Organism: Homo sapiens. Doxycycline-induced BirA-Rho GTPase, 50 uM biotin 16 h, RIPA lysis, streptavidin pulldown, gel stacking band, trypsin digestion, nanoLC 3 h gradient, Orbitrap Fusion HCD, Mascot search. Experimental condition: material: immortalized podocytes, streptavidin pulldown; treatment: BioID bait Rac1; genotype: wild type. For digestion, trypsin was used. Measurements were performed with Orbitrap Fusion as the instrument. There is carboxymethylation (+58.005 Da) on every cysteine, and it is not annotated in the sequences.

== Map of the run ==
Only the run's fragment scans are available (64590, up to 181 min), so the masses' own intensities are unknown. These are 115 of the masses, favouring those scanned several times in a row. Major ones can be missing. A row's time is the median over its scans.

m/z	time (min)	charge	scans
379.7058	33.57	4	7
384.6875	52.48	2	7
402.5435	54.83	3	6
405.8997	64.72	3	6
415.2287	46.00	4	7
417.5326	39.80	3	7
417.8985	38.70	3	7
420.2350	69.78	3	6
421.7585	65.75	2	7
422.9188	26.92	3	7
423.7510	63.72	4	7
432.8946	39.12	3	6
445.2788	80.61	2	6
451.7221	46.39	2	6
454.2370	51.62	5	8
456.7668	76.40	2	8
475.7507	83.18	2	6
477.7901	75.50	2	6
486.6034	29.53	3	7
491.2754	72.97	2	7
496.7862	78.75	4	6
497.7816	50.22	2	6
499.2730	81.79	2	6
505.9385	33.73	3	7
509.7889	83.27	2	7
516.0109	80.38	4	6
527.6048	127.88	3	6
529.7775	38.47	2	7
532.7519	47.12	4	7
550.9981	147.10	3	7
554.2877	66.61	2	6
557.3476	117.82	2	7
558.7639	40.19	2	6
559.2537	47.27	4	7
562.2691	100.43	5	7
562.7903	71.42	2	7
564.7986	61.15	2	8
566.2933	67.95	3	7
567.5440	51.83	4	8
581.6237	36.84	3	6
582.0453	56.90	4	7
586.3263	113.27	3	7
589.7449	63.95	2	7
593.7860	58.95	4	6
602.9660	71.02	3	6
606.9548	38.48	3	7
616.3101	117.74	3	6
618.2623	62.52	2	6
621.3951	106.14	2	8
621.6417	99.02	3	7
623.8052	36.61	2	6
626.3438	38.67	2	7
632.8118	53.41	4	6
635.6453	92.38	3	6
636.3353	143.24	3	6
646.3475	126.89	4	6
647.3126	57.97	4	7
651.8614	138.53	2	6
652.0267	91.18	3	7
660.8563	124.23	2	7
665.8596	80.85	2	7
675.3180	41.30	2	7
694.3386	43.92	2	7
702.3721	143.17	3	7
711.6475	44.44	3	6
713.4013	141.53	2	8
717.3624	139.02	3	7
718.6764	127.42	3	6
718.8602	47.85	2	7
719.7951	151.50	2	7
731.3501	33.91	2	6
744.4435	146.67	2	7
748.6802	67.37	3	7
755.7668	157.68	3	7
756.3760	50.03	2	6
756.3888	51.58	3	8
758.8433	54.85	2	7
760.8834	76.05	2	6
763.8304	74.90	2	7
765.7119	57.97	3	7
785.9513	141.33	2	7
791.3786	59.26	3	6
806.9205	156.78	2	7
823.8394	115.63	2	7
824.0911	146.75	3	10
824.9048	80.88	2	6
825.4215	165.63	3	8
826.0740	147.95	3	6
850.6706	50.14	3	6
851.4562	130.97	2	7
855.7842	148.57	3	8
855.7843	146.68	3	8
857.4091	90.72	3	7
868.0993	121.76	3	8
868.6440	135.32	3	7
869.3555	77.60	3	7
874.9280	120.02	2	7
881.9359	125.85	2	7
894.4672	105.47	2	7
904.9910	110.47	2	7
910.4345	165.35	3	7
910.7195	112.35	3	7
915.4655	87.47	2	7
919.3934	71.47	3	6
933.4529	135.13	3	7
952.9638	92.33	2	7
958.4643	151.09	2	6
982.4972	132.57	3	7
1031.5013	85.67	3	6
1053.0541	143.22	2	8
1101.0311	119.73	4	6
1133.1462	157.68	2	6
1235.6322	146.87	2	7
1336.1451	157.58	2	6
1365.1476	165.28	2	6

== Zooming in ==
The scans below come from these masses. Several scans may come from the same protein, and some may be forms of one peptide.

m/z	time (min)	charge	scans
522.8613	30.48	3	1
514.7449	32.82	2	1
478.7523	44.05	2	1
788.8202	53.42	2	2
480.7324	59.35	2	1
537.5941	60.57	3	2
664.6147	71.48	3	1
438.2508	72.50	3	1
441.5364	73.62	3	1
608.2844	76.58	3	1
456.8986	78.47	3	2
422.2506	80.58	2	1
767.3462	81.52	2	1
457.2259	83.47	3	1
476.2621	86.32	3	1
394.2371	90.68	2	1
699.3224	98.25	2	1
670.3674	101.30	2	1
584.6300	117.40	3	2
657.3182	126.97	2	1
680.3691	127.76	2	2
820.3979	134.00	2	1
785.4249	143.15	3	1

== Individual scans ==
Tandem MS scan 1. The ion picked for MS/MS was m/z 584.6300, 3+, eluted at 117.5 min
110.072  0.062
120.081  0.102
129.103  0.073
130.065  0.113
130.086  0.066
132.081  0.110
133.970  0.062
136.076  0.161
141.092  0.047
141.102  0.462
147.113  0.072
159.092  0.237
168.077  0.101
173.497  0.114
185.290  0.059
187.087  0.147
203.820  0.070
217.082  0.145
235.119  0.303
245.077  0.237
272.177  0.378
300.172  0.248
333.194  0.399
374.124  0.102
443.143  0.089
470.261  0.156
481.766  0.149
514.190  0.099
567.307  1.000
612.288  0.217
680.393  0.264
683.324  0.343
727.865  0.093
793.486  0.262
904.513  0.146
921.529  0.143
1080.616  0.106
Annotated peaks:
147.113 y1 +K
333.194 y2 +W
567.307 y4 +PH
680.393 y5 +L
793.486 y6 +L
921.529 y7 +Q
300.172 b2 +LW
129.103 y1-H2O
130.086 y1-NH3
904.513 y7-NH3
272.177 a2
217.082 internal-ES
235.119 internal-PH
245.077 internal-DE
374.124 internal-DEE
110.072 imm H
159.092 imm W
Shortlist:
#1 LWDEESAQLLPHWK - 0.99

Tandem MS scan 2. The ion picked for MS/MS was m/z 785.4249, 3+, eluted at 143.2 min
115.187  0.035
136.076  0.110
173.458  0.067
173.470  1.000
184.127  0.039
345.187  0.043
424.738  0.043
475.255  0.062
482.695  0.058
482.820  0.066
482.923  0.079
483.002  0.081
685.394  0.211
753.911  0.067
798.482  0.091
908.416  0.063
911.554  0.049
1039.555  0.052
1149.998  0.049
Annotated peaks:
475.255 y5
685.394 y7 +PL
798.482 y8 +I
911.554 y9 +I
908.416 b10-H2O
136.076 imm Y
Shortlist:
#1 VLGGDGPDQSIYIGAIIPLGAAEK - 0.60

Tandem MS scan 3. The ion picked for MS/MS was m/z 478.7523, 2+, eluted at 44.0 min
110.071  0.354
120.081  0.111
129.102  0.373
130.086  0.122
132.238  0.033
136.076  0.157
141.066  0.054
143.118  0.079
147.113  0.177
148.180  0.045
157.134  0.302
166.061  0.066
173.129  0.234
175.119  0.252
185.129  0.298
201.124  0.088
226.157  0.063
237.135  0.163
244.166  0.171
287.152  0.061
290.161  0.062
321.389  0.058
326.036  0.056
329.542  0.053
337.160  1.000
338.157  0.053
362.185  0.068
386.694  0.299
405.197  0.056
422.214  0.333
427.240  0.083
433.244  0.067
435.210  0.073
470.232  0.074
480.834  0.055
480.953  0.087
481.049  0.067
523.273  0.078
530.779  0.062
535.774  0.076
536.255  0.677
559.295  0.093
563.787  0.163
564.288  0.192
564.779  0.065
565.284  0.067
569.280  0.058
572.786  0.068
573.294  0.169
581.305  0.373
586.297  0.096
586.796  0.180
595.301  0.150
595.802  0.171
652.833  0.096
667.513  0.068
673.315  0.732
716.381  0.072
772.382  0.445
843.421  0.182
Annotated peaks:
175.119 y1 +R
536.255 y4 +CTV
673.315 y5 +H
337.160 y5 2+
772.382 y6 +V
386.694 y6 2+
843.421 y7 +A
422.214 y7 2+
185.129 b2 +IA
157.134 a2
173.129 internal-TV-CO
201.124 internal-TV
237.135 internal-VH
110.071 imm H
Shortlist:
#1 IAVHCTVR - 0.98

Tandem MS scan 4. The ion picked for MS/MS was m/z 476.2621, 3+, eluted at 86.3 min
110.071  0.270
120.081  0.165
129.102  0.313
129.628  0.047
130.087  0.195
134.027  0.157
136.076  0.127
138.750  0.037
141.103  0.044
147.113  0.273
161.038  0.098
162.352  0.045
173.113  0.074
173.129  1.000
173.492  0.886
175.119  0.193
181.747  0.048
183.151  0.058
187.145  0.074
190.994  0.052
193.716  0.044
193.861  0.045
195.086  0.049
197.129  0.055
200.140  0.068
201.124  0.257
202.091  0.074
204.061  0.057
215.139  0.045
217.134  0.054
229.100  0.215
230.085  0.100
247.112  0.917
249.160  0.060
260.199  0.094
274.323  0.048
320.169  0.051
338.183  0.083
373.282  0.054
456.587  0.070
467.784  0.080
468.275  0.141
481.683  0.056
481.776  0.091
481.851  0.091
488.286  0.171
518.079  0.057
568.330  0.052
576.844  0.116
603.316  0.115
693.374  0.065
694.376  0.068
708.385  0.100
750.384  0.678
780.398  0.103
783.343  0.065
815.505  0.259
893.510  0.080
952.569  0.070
Annotated peaks:
147.113 y1 +K
260.199 y2 +I
373.282 y3 +L
187.145 y3 2+
815.505 y8
952.569 y9 +H
576.844 y11 2+ +TV
129.102 y1-H2O
130.087 y1-NH3
467.784 y9-H2O 2+
468.275 y9-NH3 2+
568.330 y11-NH3 2+
134.027 a1
247.112 a2
338.183 internal-TVH
110.071 imm H
Shortlist:
#1 CITVHGTNGLLIK - 0.99

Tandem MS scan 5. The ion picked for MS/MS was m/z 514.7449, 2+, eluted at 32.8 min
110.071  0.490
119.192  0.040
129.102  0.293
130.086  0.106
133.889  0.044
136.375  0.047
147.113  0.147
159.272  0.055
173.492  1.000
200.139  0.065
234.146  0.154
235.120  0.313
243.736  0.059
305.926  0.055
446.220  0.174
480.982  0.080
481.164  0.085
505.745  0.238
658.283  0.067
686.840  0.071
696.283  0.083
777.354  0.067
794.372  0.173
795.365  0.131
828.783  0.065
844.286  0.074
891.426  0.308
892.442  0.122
Annotated peaks:
147.113 y1 +K
234.146 y2 +S
794.372 y7
891.426 y8 +P
446.220 y8 2+
235.120 b2 +HP
696.283 b6
129.102 y1-H2O
130.086 y1-NH3
777.354 y7-NH3
505.745 p-H2O 2+
110.071 imm H
Shortlist:
#1 HPSCVNVSK - 0.99

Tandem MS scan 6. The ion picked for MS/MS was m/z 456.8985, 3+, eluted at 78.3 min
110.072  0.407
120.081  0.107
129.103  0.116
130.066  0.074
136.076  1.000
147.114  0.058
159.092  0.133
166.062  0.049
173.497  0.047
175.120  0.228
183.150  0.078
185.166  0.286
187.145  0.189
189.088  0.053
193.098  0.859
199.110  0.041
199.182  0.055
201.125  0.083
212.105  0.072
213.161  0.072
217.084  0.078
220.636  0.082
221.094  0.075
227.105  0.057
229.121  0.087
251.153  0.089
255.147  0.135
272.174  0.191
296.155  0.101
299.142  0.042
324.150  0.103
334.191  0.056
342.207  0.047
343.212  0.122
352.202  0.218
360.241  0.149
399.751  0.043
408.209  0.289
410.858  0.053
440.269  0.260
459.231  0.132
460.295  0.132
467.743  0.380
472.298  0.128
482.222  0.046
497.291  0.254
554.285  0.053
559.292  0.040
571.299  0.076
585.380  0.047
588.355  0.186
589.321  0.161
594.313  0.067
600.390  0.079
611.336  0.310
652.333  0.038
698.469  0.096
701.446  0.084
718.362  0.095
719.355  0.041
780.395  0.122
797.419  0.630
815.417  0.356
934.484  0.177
Annotated peaks:
175.120 y1 +R
272.174 y2 +P
343.212 y3 +A
440.269 y4 +P
220.636 y4 2+
497.291 y5 +G
611.336 y6 +N
797.419 y7 +W
934.484 y8 +H
467.743 y8 2+
221.094 b2 +GY
255.147 y2-NH3
594.313 y6-NH3
780.395 y7-NH3
459.231 y8-NH3 2+
554.285 b5-H2O
193.098 a2
251.153 internal-IH
296.155 internal-HW-CO
324.150 internal-HW
334.191 internal-TIH-H2O
352.202 internal-TIH
110.072 imm H
136.076 imm Y
159.092 imm W
Shortlist:
#1 GYTIHWNGPAPR - 0.99

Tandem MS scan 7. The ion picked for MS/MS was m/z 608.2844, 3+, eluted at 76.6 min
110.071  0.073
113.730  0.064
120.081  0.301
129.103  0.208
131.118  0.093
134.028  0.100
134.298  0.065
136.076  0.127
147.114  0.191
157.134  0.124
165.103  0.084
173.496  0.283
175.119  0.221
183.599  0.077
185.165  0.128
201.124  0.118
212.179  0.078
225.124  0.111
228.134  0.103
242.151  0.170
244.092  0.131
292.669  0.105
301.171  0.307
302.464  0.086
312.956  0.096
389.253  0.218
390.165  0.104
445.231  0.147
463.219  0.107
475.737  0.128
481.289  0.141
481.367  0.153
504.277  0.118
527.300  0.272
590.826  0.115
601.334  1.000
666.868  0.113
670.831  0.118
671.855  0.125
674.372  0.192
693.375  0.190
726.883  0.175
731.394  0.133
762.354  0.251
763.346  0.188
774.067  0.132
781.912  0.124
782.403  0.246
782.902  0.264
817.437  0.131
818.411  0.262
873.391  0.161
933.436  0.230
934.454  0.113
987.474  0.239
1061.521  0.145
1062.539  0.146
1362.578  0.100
Annotated peaks:
175.119 y1 +R
389.253 y3 +LT
504.277 y4 +D
601.334 y5 +P
301.171 y5 2+
762.354 y6 +C
527.300 b4
674.372 b5 +F
731.394 b6 +G
818.411 b7 +S
933.436 b8 +D
1061.521 b9 +Q
873.391 y7-NH3
120.081 imm F
Shortlist:
#1 LRQEFGSDQCPDLTR - 0.99

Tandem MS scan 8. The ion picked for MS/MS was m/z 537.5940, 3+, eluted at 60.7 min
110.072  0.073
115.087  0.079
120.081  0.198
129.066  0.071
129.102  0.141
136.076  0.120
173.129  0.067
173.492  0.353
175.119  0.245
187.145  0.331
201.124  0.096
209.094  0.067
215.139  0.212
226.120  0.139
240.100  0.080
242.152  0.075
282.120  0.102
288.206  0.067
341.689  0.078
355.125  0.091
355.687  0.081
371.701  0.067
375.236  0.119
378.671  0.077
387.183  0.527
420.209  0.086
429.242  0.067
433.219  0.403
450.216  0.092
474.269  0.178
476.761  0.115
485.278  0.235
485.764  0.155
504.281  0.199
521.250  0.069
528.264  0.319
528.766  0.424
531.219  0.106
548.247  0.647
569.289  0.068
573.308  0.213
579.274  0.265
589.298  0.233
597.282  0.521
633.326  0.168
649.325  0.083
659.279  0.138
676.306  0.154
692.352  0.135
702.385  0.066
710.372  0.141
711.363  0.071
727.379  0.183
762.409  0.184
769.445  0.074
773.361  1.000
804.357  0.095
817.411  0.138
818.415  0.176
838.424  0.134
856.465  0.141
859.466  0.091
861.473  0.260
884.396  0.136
Annotated peaks:
175.119 y1 +R
433.219 y4 +GNS
548.247 y5 +N[Deamidated]
676.306 y6 +Q
773.361 y7 +P
387.183 y7 2+
282.120 b3 +GHS
450.216 b5 +PA
597.282 b6 +F
710.372 b7 +L
355.687 b7 2+
838.424 b8 +Q
531.219 y5-NH3
659.279 y6-NH3
378.671 y7-NH3 2+
884.396 y8-NH3
579.274 b6-H2O
692.352 b7-H2O
569.289 a6
226.120 internal-QP
242.152 internal-LQ
110.072 imm H
120.081 imm F
Shortlist:
#1 GHSPAFLQPQN[Deamidated]GNSR - 0.99

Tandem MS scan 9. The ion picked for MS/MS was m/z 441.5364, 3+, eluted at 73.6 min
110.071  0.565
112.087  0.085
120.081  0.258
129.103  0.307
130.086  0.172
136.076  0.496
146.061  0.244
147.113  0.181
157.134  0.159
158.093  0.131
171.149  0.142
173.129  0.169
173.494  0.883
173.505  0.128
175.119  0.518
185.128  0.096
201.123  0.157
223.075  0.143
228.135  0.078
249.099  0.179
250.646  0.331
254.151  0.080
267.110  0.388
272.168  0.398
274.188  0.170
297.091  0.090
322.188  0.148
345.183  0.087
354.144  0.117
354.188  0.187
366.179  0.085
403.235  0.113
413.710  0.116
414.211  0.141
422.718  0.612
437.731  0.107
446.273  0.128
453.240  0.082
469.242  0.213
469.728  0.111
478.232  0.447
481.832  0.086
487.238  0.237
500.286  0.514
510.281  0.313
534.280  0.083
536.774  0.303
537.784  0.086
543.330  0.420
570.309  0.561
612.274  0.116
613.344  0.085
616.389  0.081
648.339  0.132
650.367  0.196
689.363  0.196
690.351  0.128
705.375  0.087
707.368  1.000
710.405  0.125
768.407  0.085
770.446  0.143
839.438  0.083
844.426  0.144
Annotated peaks:
175.119 y1 +R
322.188 y2 +F
570.309 y4 +TF
707.368 y5 +H
354.188 y5 2+
844.426 y6 +H
422.718 y6 2+
487.238 y7 2+ +E
536.774 y8 2+ +V
158.093 y1-NH3
689.363 y5-H2O
345.183 y5-H2O 2+
413.710 y6-H2O 2+
478.232 y7-H2O 2+
366.179 internal-VEH
110.071 imm H
112.087 imm R-NH3
120.081 imm F
414.211 y6-H2O 2+ isotope
Shortlist:
#1 CSVEHHTFFR at M+2 - 0.90

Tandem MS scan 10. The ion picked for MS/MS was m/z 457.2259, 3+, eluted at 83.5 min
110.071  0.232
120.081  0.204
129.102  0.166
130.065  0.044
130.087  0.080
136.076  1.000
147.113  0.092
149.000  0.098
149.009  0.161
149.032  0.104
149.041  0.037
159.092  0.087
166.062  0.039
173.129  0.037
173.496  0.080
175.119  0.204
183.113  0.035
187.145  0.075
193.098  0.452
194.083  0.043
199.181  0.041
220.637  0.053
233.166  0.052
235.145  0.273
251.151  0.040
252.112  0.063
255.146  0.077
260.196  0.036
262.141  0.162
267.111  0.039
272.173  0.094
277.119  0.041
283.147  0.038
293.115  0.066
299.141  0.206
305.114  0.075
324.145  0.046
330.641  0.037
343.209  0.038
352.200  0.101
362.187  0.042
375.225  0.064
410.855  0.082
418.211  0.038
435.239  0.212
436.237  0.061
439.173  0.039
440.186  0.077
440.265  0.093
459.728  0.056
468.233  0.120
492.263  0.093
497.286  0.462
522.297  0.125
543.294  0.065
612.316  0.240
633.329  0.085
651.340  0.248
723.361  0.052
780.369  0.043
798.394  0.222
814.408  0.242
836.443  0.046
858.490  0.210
Against scan 6, this peptide measures about 0.98 Da heavier. Shared peaks include scan 6's y1, y2, y3, y4, y4 2+ and y5. Moved by the same mass, divided by the ion's charge: scan 6's y6 to 612.316, y7 to 798.394, y8 2+ to 468.233.
Annotated peaks:
175.119 y1 +R
272.173 y2 +P
343.209 y3 +A
440.265 y4 +P
220.637 y4 2+
497.286 y5 +G
612.316 y6 +N[Deamidated]
798.394 y7 +W
468.233 y8 2+ +H
255.146 y2-NH3
193.098 a2
251.151 internal-IH
324.145 internal-HW
352.200 internal-TIH
439.173 internal-HWN[Deamidated]
110.071 imm H
136.076 imm Y
159.092 imm W
Shortlist:
#1 GYTIHWN[Deamidated]GPAPR - 0.99

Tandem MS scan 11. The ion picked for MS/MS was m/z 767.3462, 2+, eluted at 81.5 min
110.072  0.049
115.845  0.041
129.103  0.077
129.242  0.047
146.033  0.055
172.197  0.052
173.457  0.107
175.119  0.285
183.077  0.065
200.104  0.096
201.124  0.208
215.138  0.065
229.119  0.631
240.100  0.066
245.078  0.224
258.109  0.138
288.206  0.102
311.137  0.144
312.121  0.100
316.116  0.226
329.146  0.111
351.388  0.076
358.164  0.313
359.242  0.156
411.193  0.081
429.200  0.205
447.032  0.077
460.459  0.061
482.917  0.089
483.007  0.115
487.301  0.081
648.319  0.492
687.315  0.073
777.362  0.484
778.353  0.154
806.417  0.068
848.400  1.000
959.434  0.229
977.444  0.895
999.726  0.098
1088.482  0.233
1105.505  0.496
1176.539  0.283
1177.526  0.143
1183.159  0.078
Annotated peaks:
175.119 y1 +R
288.206 y2 +L
359.242 y3 +A
487.301 y4 +Q
648.319 y5 +C
777.362 y6 +E
848.400 y7 +A
977.444 y8 +E
1105.505 y9 +Q
1176.539 y10 +A
229.119 b2 +LD
358.164 b3 +E
429.200 b4 +A
959.434 y8-H2O
1088.482 y9-NH3
411.193 b4-H2O
201.124 a2
200.104 internal-AQ
240.100 internal-QE-H2O
245.078 internal-DE
258.109 internal-QE
311.137 internal-EAQ-H2O
316.116 internal-DEA
329.146 internal-EAQ
Shortlist:
#1 LDEAQEAECQALR - 0.99

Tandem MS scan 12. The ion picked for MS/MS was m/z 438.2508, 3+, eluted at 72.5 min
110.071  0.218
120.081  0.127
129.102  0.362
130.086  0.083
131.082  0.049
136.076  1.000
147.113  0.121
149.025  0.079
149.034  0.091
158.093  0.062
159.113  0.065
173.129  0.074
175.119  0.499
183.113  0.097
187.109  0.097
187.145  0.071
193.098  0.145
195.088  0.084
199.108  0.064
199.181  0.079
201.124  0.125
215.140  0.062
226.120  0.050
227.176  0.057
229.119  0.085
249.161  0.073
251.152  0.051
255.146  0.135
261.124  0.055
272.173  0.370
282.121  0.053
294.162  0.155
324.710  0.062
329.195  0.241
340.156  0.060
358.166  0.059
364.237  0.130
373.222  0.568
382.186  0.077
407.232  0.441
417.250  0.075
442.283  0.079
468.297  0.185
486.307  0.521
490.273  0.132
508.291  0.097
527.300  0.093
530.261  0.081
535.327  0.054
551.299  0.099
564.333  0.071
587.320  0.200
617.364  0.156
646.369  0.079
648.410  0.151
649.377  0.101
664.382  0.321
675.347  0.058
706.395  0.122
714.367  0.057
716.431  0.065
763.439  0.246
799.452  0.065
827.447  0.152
Annotated peaks:
175.119 y1 +R
272.173 y2 +P
373.222 y3 +T
486.307 y4 +L
649.377 y5 +Y
706.395 y6 +G
227.176 b2 +IL
364.237 b3 +H
508.291 b5 +GS
664.382 b7 +VG
827.447 b8 +Y
158.093 y1-NH3
255.146 y2-NH3
468.297 y4-H2O
646.369 b7-H2O
199.181 a2
799.452 a8
159.113 internal-SV-CO
187.109 internal-SV
187.145 internal-LT-CO
195.088 internal-HG
199.108 internal-TP
215.140 internal-LT
251.152 internal-LH
282.121 internal-HGS
110.071 imm H
136.076 imm Y
Shortlist:
#1 ILHGSVGYLTPR - 0.99

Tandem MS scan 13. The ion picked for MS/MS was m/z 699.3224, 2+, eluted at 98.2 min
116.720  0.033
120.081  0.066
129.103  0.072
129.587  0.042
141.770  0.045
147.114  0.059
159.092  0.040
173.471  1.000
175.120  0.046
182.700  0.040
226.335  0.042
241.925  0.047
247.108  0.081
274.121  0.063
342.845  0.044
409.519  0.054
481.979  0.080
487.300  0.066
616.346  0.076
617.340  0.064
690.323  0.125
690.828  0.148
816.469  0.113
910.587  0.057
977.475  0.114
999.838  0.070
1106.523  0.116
Annotated peaks:
175.120 y1 +R
487.300 y4 +QAL
616.346 y5 +E
816.469 y7 +SL
977.475 y8 +C
1106.523 y9 +E
274.121 b2-H2O
690.323 p-H2O 2+
690.828 p-H2O 2+ isotope
Shortlist:
#1 QYECSLEQALR - 0.99

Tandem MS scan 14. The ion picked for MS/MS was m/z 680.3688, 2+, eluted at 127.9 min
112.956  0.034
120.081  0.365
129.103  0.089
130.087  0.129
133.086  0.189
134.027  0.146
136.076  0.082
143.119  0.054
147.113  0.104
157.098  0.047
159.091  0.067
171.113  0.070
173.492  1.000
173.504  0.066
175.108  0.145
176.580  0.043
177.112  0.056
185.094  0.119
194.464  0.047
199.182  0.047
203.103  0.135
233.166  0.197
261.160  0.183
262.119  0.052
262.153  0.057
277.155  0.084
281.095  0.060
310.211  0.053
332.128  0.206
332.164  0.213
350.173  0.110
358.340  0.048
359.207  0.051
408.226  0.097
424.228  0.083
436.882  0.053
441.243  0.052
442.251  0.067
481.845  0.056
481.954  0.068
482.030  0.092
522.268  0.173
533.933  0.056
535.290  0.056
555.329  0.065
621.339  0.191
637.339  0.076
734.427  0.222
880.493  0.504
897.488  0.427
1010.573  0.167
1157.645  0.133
Annotated peaks:
147.113 y1 +K
261.160 y2 +N
408.226 y3 +F
522.268 y4 +N
621.339 y5 +V
734.427 y6 +L
897.488 y7 +Y
1010.573 y8 +L
1157.645 y9 +F
203.103 b2 +TT
350.173 b3 +F
129.103 y1-H2O
130.087 y1-NH3
359.207 y6-NH3 2+
185.094 b2-H2O
332.164 b3-H2O
175.108 a2
262.119 internal-NF
277.155 internal-LY
424.228 internal-FLY
120.081 imm F
136.076 imm Y
Shortlist:
#1 TTFLYLVNFNK - 0.99

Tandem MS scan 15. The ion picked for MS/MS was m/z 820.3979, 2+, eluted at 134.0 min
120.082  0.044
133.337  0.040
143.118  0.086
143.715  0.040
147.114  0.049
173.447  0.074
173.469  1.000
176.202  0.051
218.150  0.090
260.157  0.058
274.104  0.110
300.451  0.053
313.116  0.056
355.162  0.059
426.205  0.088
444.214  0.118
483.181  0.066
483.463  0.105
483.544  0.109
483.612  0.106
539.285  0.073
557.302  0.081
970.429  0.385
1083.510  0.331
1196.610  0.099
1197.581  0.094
Annotated peaks:
147.114 y1 +K
218.150 y2 +A
970.429 y8
1083.510 y9 +I
1196.610 y10 +L
444.214 b5
557.302 b6 +L
355.162 b4-H2O
426.205 b5-H2O
539.285 b6-H2O
143.118 a2
274.104 internal-SDA
120.082 imm F
Shortlist:
#1 GLSDALICTDDFIAK - 0.90

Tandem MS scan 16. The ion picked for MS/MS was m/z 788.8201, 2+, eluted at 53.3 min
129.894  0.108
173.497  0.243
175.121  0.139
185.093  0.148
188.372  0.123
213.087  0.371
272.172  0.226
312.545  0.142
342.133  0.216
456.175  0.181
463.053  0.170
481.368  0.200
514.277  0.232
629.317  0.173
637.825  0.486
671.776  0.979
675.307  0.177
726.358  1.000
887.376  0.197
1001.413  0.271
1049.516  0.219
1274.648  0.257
Annotated peaks:
175.121 y1 +R
272.172 y2 +P
514.277 y4 +QN
726.358 y6 +PD
887.376 y7 +C
1001.413 y8 +N
671.776 y11 2+ +PDE
185.093 internal-PD-CO
213.087 internal-PD
342.133 internal-PDE
456.175 internal-PDEN
Shortlist:
#1 YAPDENCPDQNPR - 0.99

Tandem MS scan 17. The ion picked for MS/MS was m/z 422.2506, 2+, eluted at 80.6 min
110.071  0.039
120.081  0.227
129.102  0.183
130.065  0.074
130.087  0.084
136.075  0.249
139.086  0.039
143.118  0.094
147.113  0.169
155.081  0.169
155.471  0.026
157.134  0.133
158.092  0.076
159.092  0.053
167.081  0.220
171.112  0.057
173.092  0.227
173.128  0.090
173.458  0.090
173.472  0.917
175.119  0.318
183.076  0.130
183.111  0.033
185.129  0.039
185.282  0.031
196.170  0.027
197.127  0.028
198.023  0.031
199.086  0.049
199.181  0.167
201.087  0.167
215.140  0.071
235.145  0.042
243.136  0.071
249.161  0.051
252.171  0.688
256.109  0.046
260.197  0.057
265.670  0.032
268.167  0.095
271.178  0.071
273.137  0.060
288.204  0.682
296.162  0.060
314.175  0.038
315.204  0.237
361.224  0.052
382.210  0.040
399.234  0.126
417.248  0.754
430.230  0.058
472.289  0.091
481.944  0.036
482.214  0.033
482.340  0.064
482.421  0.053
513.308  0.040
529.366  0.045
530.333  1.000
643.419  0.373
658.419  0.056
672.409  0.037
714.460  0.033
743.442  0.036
Annotated peaks:
175.119 y1 +R
288.204 y2 +L
417.248 y3 +E
530.333 y4 +I
265.670 y4 2+
643.419 y5 +I
714.460 y6 +A
201.087 b2 +EA
314.175 b3 +I
158.092 y1-NH3
271.178 y2-NH3
399.234 y3-H2O
513.308 y4-NH3
183.076 b2-H2O
296.162 b3-H2O
173.092 a2
157.134 internal-AI-CO
185.129 internal-AI
215.140 internal-IE-CO
243.136 internal-IE
Shortlist:
#1 EAIIELR - 0.99

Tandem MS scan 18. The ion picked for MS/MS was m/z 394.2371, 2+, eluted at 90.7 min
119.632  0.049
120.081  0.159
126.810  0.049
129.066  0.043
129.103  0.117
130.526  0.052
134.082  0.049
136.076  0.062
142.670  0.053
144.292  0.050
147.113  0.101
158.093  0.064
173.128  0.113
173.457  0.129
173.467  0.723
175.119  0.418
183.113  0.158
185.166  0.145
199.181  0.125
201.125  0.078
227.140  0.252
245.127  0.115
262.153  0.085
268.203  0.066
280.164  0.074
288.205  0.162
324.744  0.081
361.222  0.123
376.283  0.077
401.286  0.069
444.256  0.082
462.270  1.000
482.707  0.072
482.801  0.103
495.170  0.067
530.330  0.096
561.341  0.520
Annotated peaks:
175.119 y1 +R
262.153 y2 +S
361.222 y3 +V
462.270 y4 +T
561.341 y5 +V
227.140 b2 +[Acetyl]-AL
158.093 y1-NH3
245.127 y2-NH3
444.256 y4-H2O
173.128 internal-VT-CO
183.113 internal-VT-H2O
201.125 internal-VT
Shortlist:
#1 [Acetyl]-ALVTVSR - 0.99

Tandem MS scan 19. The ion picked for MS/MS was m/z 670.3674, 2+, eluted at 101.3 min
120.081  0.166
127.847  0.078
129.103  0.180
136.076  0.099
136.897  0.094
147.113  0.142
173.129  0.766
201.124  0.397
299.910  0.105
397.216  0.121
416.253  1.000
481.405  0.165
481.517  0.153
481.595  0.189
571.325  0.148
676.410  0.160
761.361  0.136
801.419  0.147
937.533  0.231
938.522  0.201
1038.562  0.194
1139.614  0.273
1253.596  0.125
Annotated peaks:
147.113 y1 +K
416.253 y4 +PAT
676.410 y6 +FI
937.533 y9 +GGF
1038.562 y10 +T
1139.614 y11 +T
201.124 b2 +TV
129.103 y1-H2O
173.129 a2
120.081 imm F
Shortlist:
#1 TVTTGGFFIPATK - 0.99

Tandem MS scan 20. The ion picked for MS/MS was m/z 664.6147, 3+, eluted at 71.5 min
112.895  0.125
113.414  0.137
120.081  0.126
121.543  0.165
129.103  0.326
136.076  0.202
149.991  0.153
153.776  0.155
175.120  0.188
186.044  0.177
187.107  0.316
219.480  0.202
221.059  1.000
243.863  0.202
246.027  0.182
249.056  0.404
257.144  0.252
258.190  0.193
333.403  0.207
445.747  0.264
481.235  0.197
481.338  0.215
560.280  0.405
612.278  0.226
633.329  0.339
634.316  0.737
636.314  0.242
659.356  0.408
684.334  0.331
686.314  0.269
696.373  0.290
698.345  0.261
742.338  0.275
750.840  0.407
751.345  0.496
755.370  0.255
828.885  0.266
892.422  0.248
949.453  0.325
Annotated peaks:
684.334 y6
755.370 y7 +A
892.422 y8 +H
949.453 y9 +G
686.314 y13 2+
750.840 y14 2+ +E
828.885 y16 2+ +GV
249.056 b2 +SC
129.103 y1-H2O
187.107 y2-NH3
221.059 a2
120.081 imm F
136.076 imm Y
751.345 y14 2+ isotope
Shortlist:
#1 SCSGVEFSTSGHAYTDTGK - 0.90

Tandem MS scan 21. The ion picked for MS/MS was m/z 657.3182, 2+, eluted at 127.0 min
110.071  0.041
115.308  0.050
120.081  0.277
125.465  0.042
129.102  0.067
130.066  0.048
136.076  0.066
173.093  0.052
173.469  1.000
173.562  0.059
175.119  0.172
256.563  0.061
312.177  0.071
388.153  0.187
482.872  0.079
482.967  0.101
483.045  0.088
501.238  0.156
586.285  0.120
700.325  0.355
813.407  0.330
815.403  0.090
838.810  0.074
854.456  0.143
Annotated peaks:
175.119 y1 +R
312.177 y2 +H
586.285 y4 +CL
700.325 y5 +N
813.407 y6 +L
388.153 b3 +[Gln->pyro-Glu]-QEF
501.238 b4 +L
110.071 imm H
120.081 imm F
Shortlist:
#1 [Gln->pyro-Glu]-QEFLLNCLHR - 0.99

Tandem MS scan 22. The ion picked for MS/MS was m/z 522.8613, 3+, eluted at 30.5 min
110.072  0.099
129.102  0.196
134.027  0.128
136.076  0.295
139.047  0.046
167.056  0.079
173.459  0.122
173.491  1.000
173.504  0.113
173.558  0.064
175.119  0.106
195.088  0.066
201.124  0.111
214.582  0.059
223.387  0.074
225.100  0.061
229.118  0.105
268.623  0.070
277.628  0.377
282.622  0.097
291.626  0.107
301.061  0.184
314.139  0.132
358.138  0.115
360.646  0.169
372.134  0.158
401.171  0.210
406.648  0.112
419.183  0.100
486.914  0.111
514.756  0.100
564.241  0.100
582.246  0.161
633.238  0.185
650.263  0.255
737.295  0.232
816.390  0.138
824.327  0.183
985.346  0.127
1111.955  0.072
Annotated peaks:
175.119 y1 +R
650.263 y5
737.295 y6 +S
824.327 y7 +S
985.346 y8 +C
195.088 b2 +HG
419.183 b4 +HS
582.246 b5 +Y
291.626 b5 2+
372.134 b6 2+ +C
633.238 y5-NH3
314.139 b3-H2O
401.171 b4-H2O
564.241 b5-H2O
282.622 b5-H2O 2+
406.648 b7-H2O 2+
225.100 internal-HS
110.072 imm H
136.076 imm Y
Shortlist:
#1 HGHSYCSSQGCER - 0.99

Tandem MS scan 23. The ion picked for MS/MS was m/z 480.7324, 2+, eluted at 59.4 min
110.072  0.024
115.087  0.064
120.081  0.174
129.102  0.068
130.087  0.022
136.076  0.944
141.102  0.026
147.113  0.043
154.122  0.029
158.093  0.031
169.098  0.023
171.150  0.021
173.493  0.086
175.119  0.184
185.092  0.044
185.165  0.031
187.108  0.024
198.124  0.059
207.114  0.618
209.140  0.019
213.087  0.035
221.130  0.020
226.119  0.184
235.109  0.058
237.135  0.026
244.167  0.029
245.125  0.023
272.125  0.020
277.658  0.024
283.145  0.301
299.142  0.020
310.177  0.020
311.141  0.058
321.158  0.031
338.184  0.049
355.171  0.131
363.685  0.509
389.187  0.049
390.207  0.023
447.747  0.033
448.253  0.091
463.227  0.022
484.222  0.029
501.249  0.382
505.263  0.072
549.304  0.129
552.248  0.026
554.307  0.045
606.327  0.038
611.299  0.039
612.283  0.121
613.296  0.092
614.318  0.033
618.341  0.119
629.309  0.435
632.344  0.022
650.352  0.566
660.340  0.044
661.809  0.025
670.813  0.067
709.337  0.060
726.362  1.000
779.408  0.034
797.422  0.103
Annotated peaks:
175.119 y1 +R
338.184 y2 +Y
501.249 y3 +Y
629.309 y4 +Q
726.362 y5 +P
363.685 y5 2+
235.109 b2 +AY
158.093 y1-NH3
321.158 y2-NH3
484.222 y3-NH3
611.299 y4-H2O
612.283 y4-NH3
709.337 y5-NH3
355.171 y5-NH3 2+
207.114 a2
198.124 internal-PQ-CO
226.119 internal-PQ
389.187 internal-YPQ
552.248 internal-YPQY
136.076 imm Y
Shortlist:
#1 AYPQYYR - 0.99

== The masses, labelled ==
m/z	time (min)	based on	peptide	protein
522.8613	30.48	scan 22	HGHSYCSSQGCER	CEMIP2
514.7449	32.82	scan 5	HPSCVNVSK	CEMIP2
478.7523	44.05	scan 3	IAVHCTVR	RPL11
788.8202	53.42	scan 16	YAPDENCPDQNPR	CEMIP2
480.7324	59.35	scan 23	AYPQYYR	CEMIP2
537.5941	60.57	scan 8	GHSPAFLQPQN[Deamidated]GNSR	CEMIP2
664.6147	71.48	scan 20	SCSGVEFSTSGHAYTDTGK	VDAC3
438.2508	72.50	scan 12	ILHGSVGYLTPR	MED1
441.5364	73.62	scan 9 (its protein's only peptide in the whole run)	CSVEHHTFFR at M+2	EPB41L4A (rests on one peptide)
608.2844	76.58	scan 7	LRQEFGSDQCPDLTR	ARHGAP31
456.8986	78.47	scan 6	GYTIHWNGPAPR	CEMIP2
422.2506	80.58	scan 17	EAIIELR	RALBP1
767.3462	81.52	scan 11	LDEAQEAECQALR	TAOK3
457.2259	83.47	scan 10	GYTIHWN[Deamidated]GPAPR	CEMIP2
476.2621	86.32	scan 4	CITVHGTNGLLIK	CEMIP2
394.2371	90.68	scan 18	[Acetyl]-ALVTVSR	SSH3 (or a close relative)
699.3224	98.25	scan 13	QYECSLEQALR	SSH3
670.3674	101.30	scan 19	TVTTGGFFIPATK	ARHGAP31
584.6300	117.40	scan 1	LWDEESAQLLPHWK	SSH3
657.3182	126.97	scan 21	[Gln->pyro-Glu]-QEFLLNCLHR	RALBP1
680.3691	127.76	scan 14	TTFLYLVNFNK	CEMIP2
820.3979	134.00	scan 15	GLSDALICTDDFIAK	MED1
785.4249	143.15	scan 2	VLGGDGPDQSIYIGAIIPLGAAEK (uncertain)	MAGI3, if the peptide is right

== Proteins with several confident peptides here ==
- Scans 1, 13 and 18: 3 peptides of Protein phosphatase Slingshot homolog 3 (SSH3, Q8TE77). These scans cover residues 2-8, 380-393 and 431-441 of its 659 residues. 1 of the peptides could also come from a close relative.
- Scans 4, 5, 6, 8, 10, 14, 16, 22 and 23: 8 peptides of Cell surface hyaluronidase CEMIP2 (CEMIP2, Q9UHN6). These scans cover residues 8-22, 107-119, 581-593, 975-983, 1043-1065, 1139-1151 and 1170-1176 of its 1383 residues.
- Scans 7 and 19: 2 peptides of Rho GTPase-activating protein 31 (ARHGAP31, Q2M1Z3). These scans cover residues 67-81 and 367-379 of its 1444 residues.
- Scans 12 and 15: 2 peptides of Mediator of RNA polymerase II transcription subunit 1 (MED1, Q15648). These scans cover residues 203-214 and 482-496 of its 1581 residues.
- Scans 17 and 21: 2 peptides of RalA-binding protein 1 (RALBP1, Q15311). These scans cover residues 405-414 and 582-588 of its 655 residues.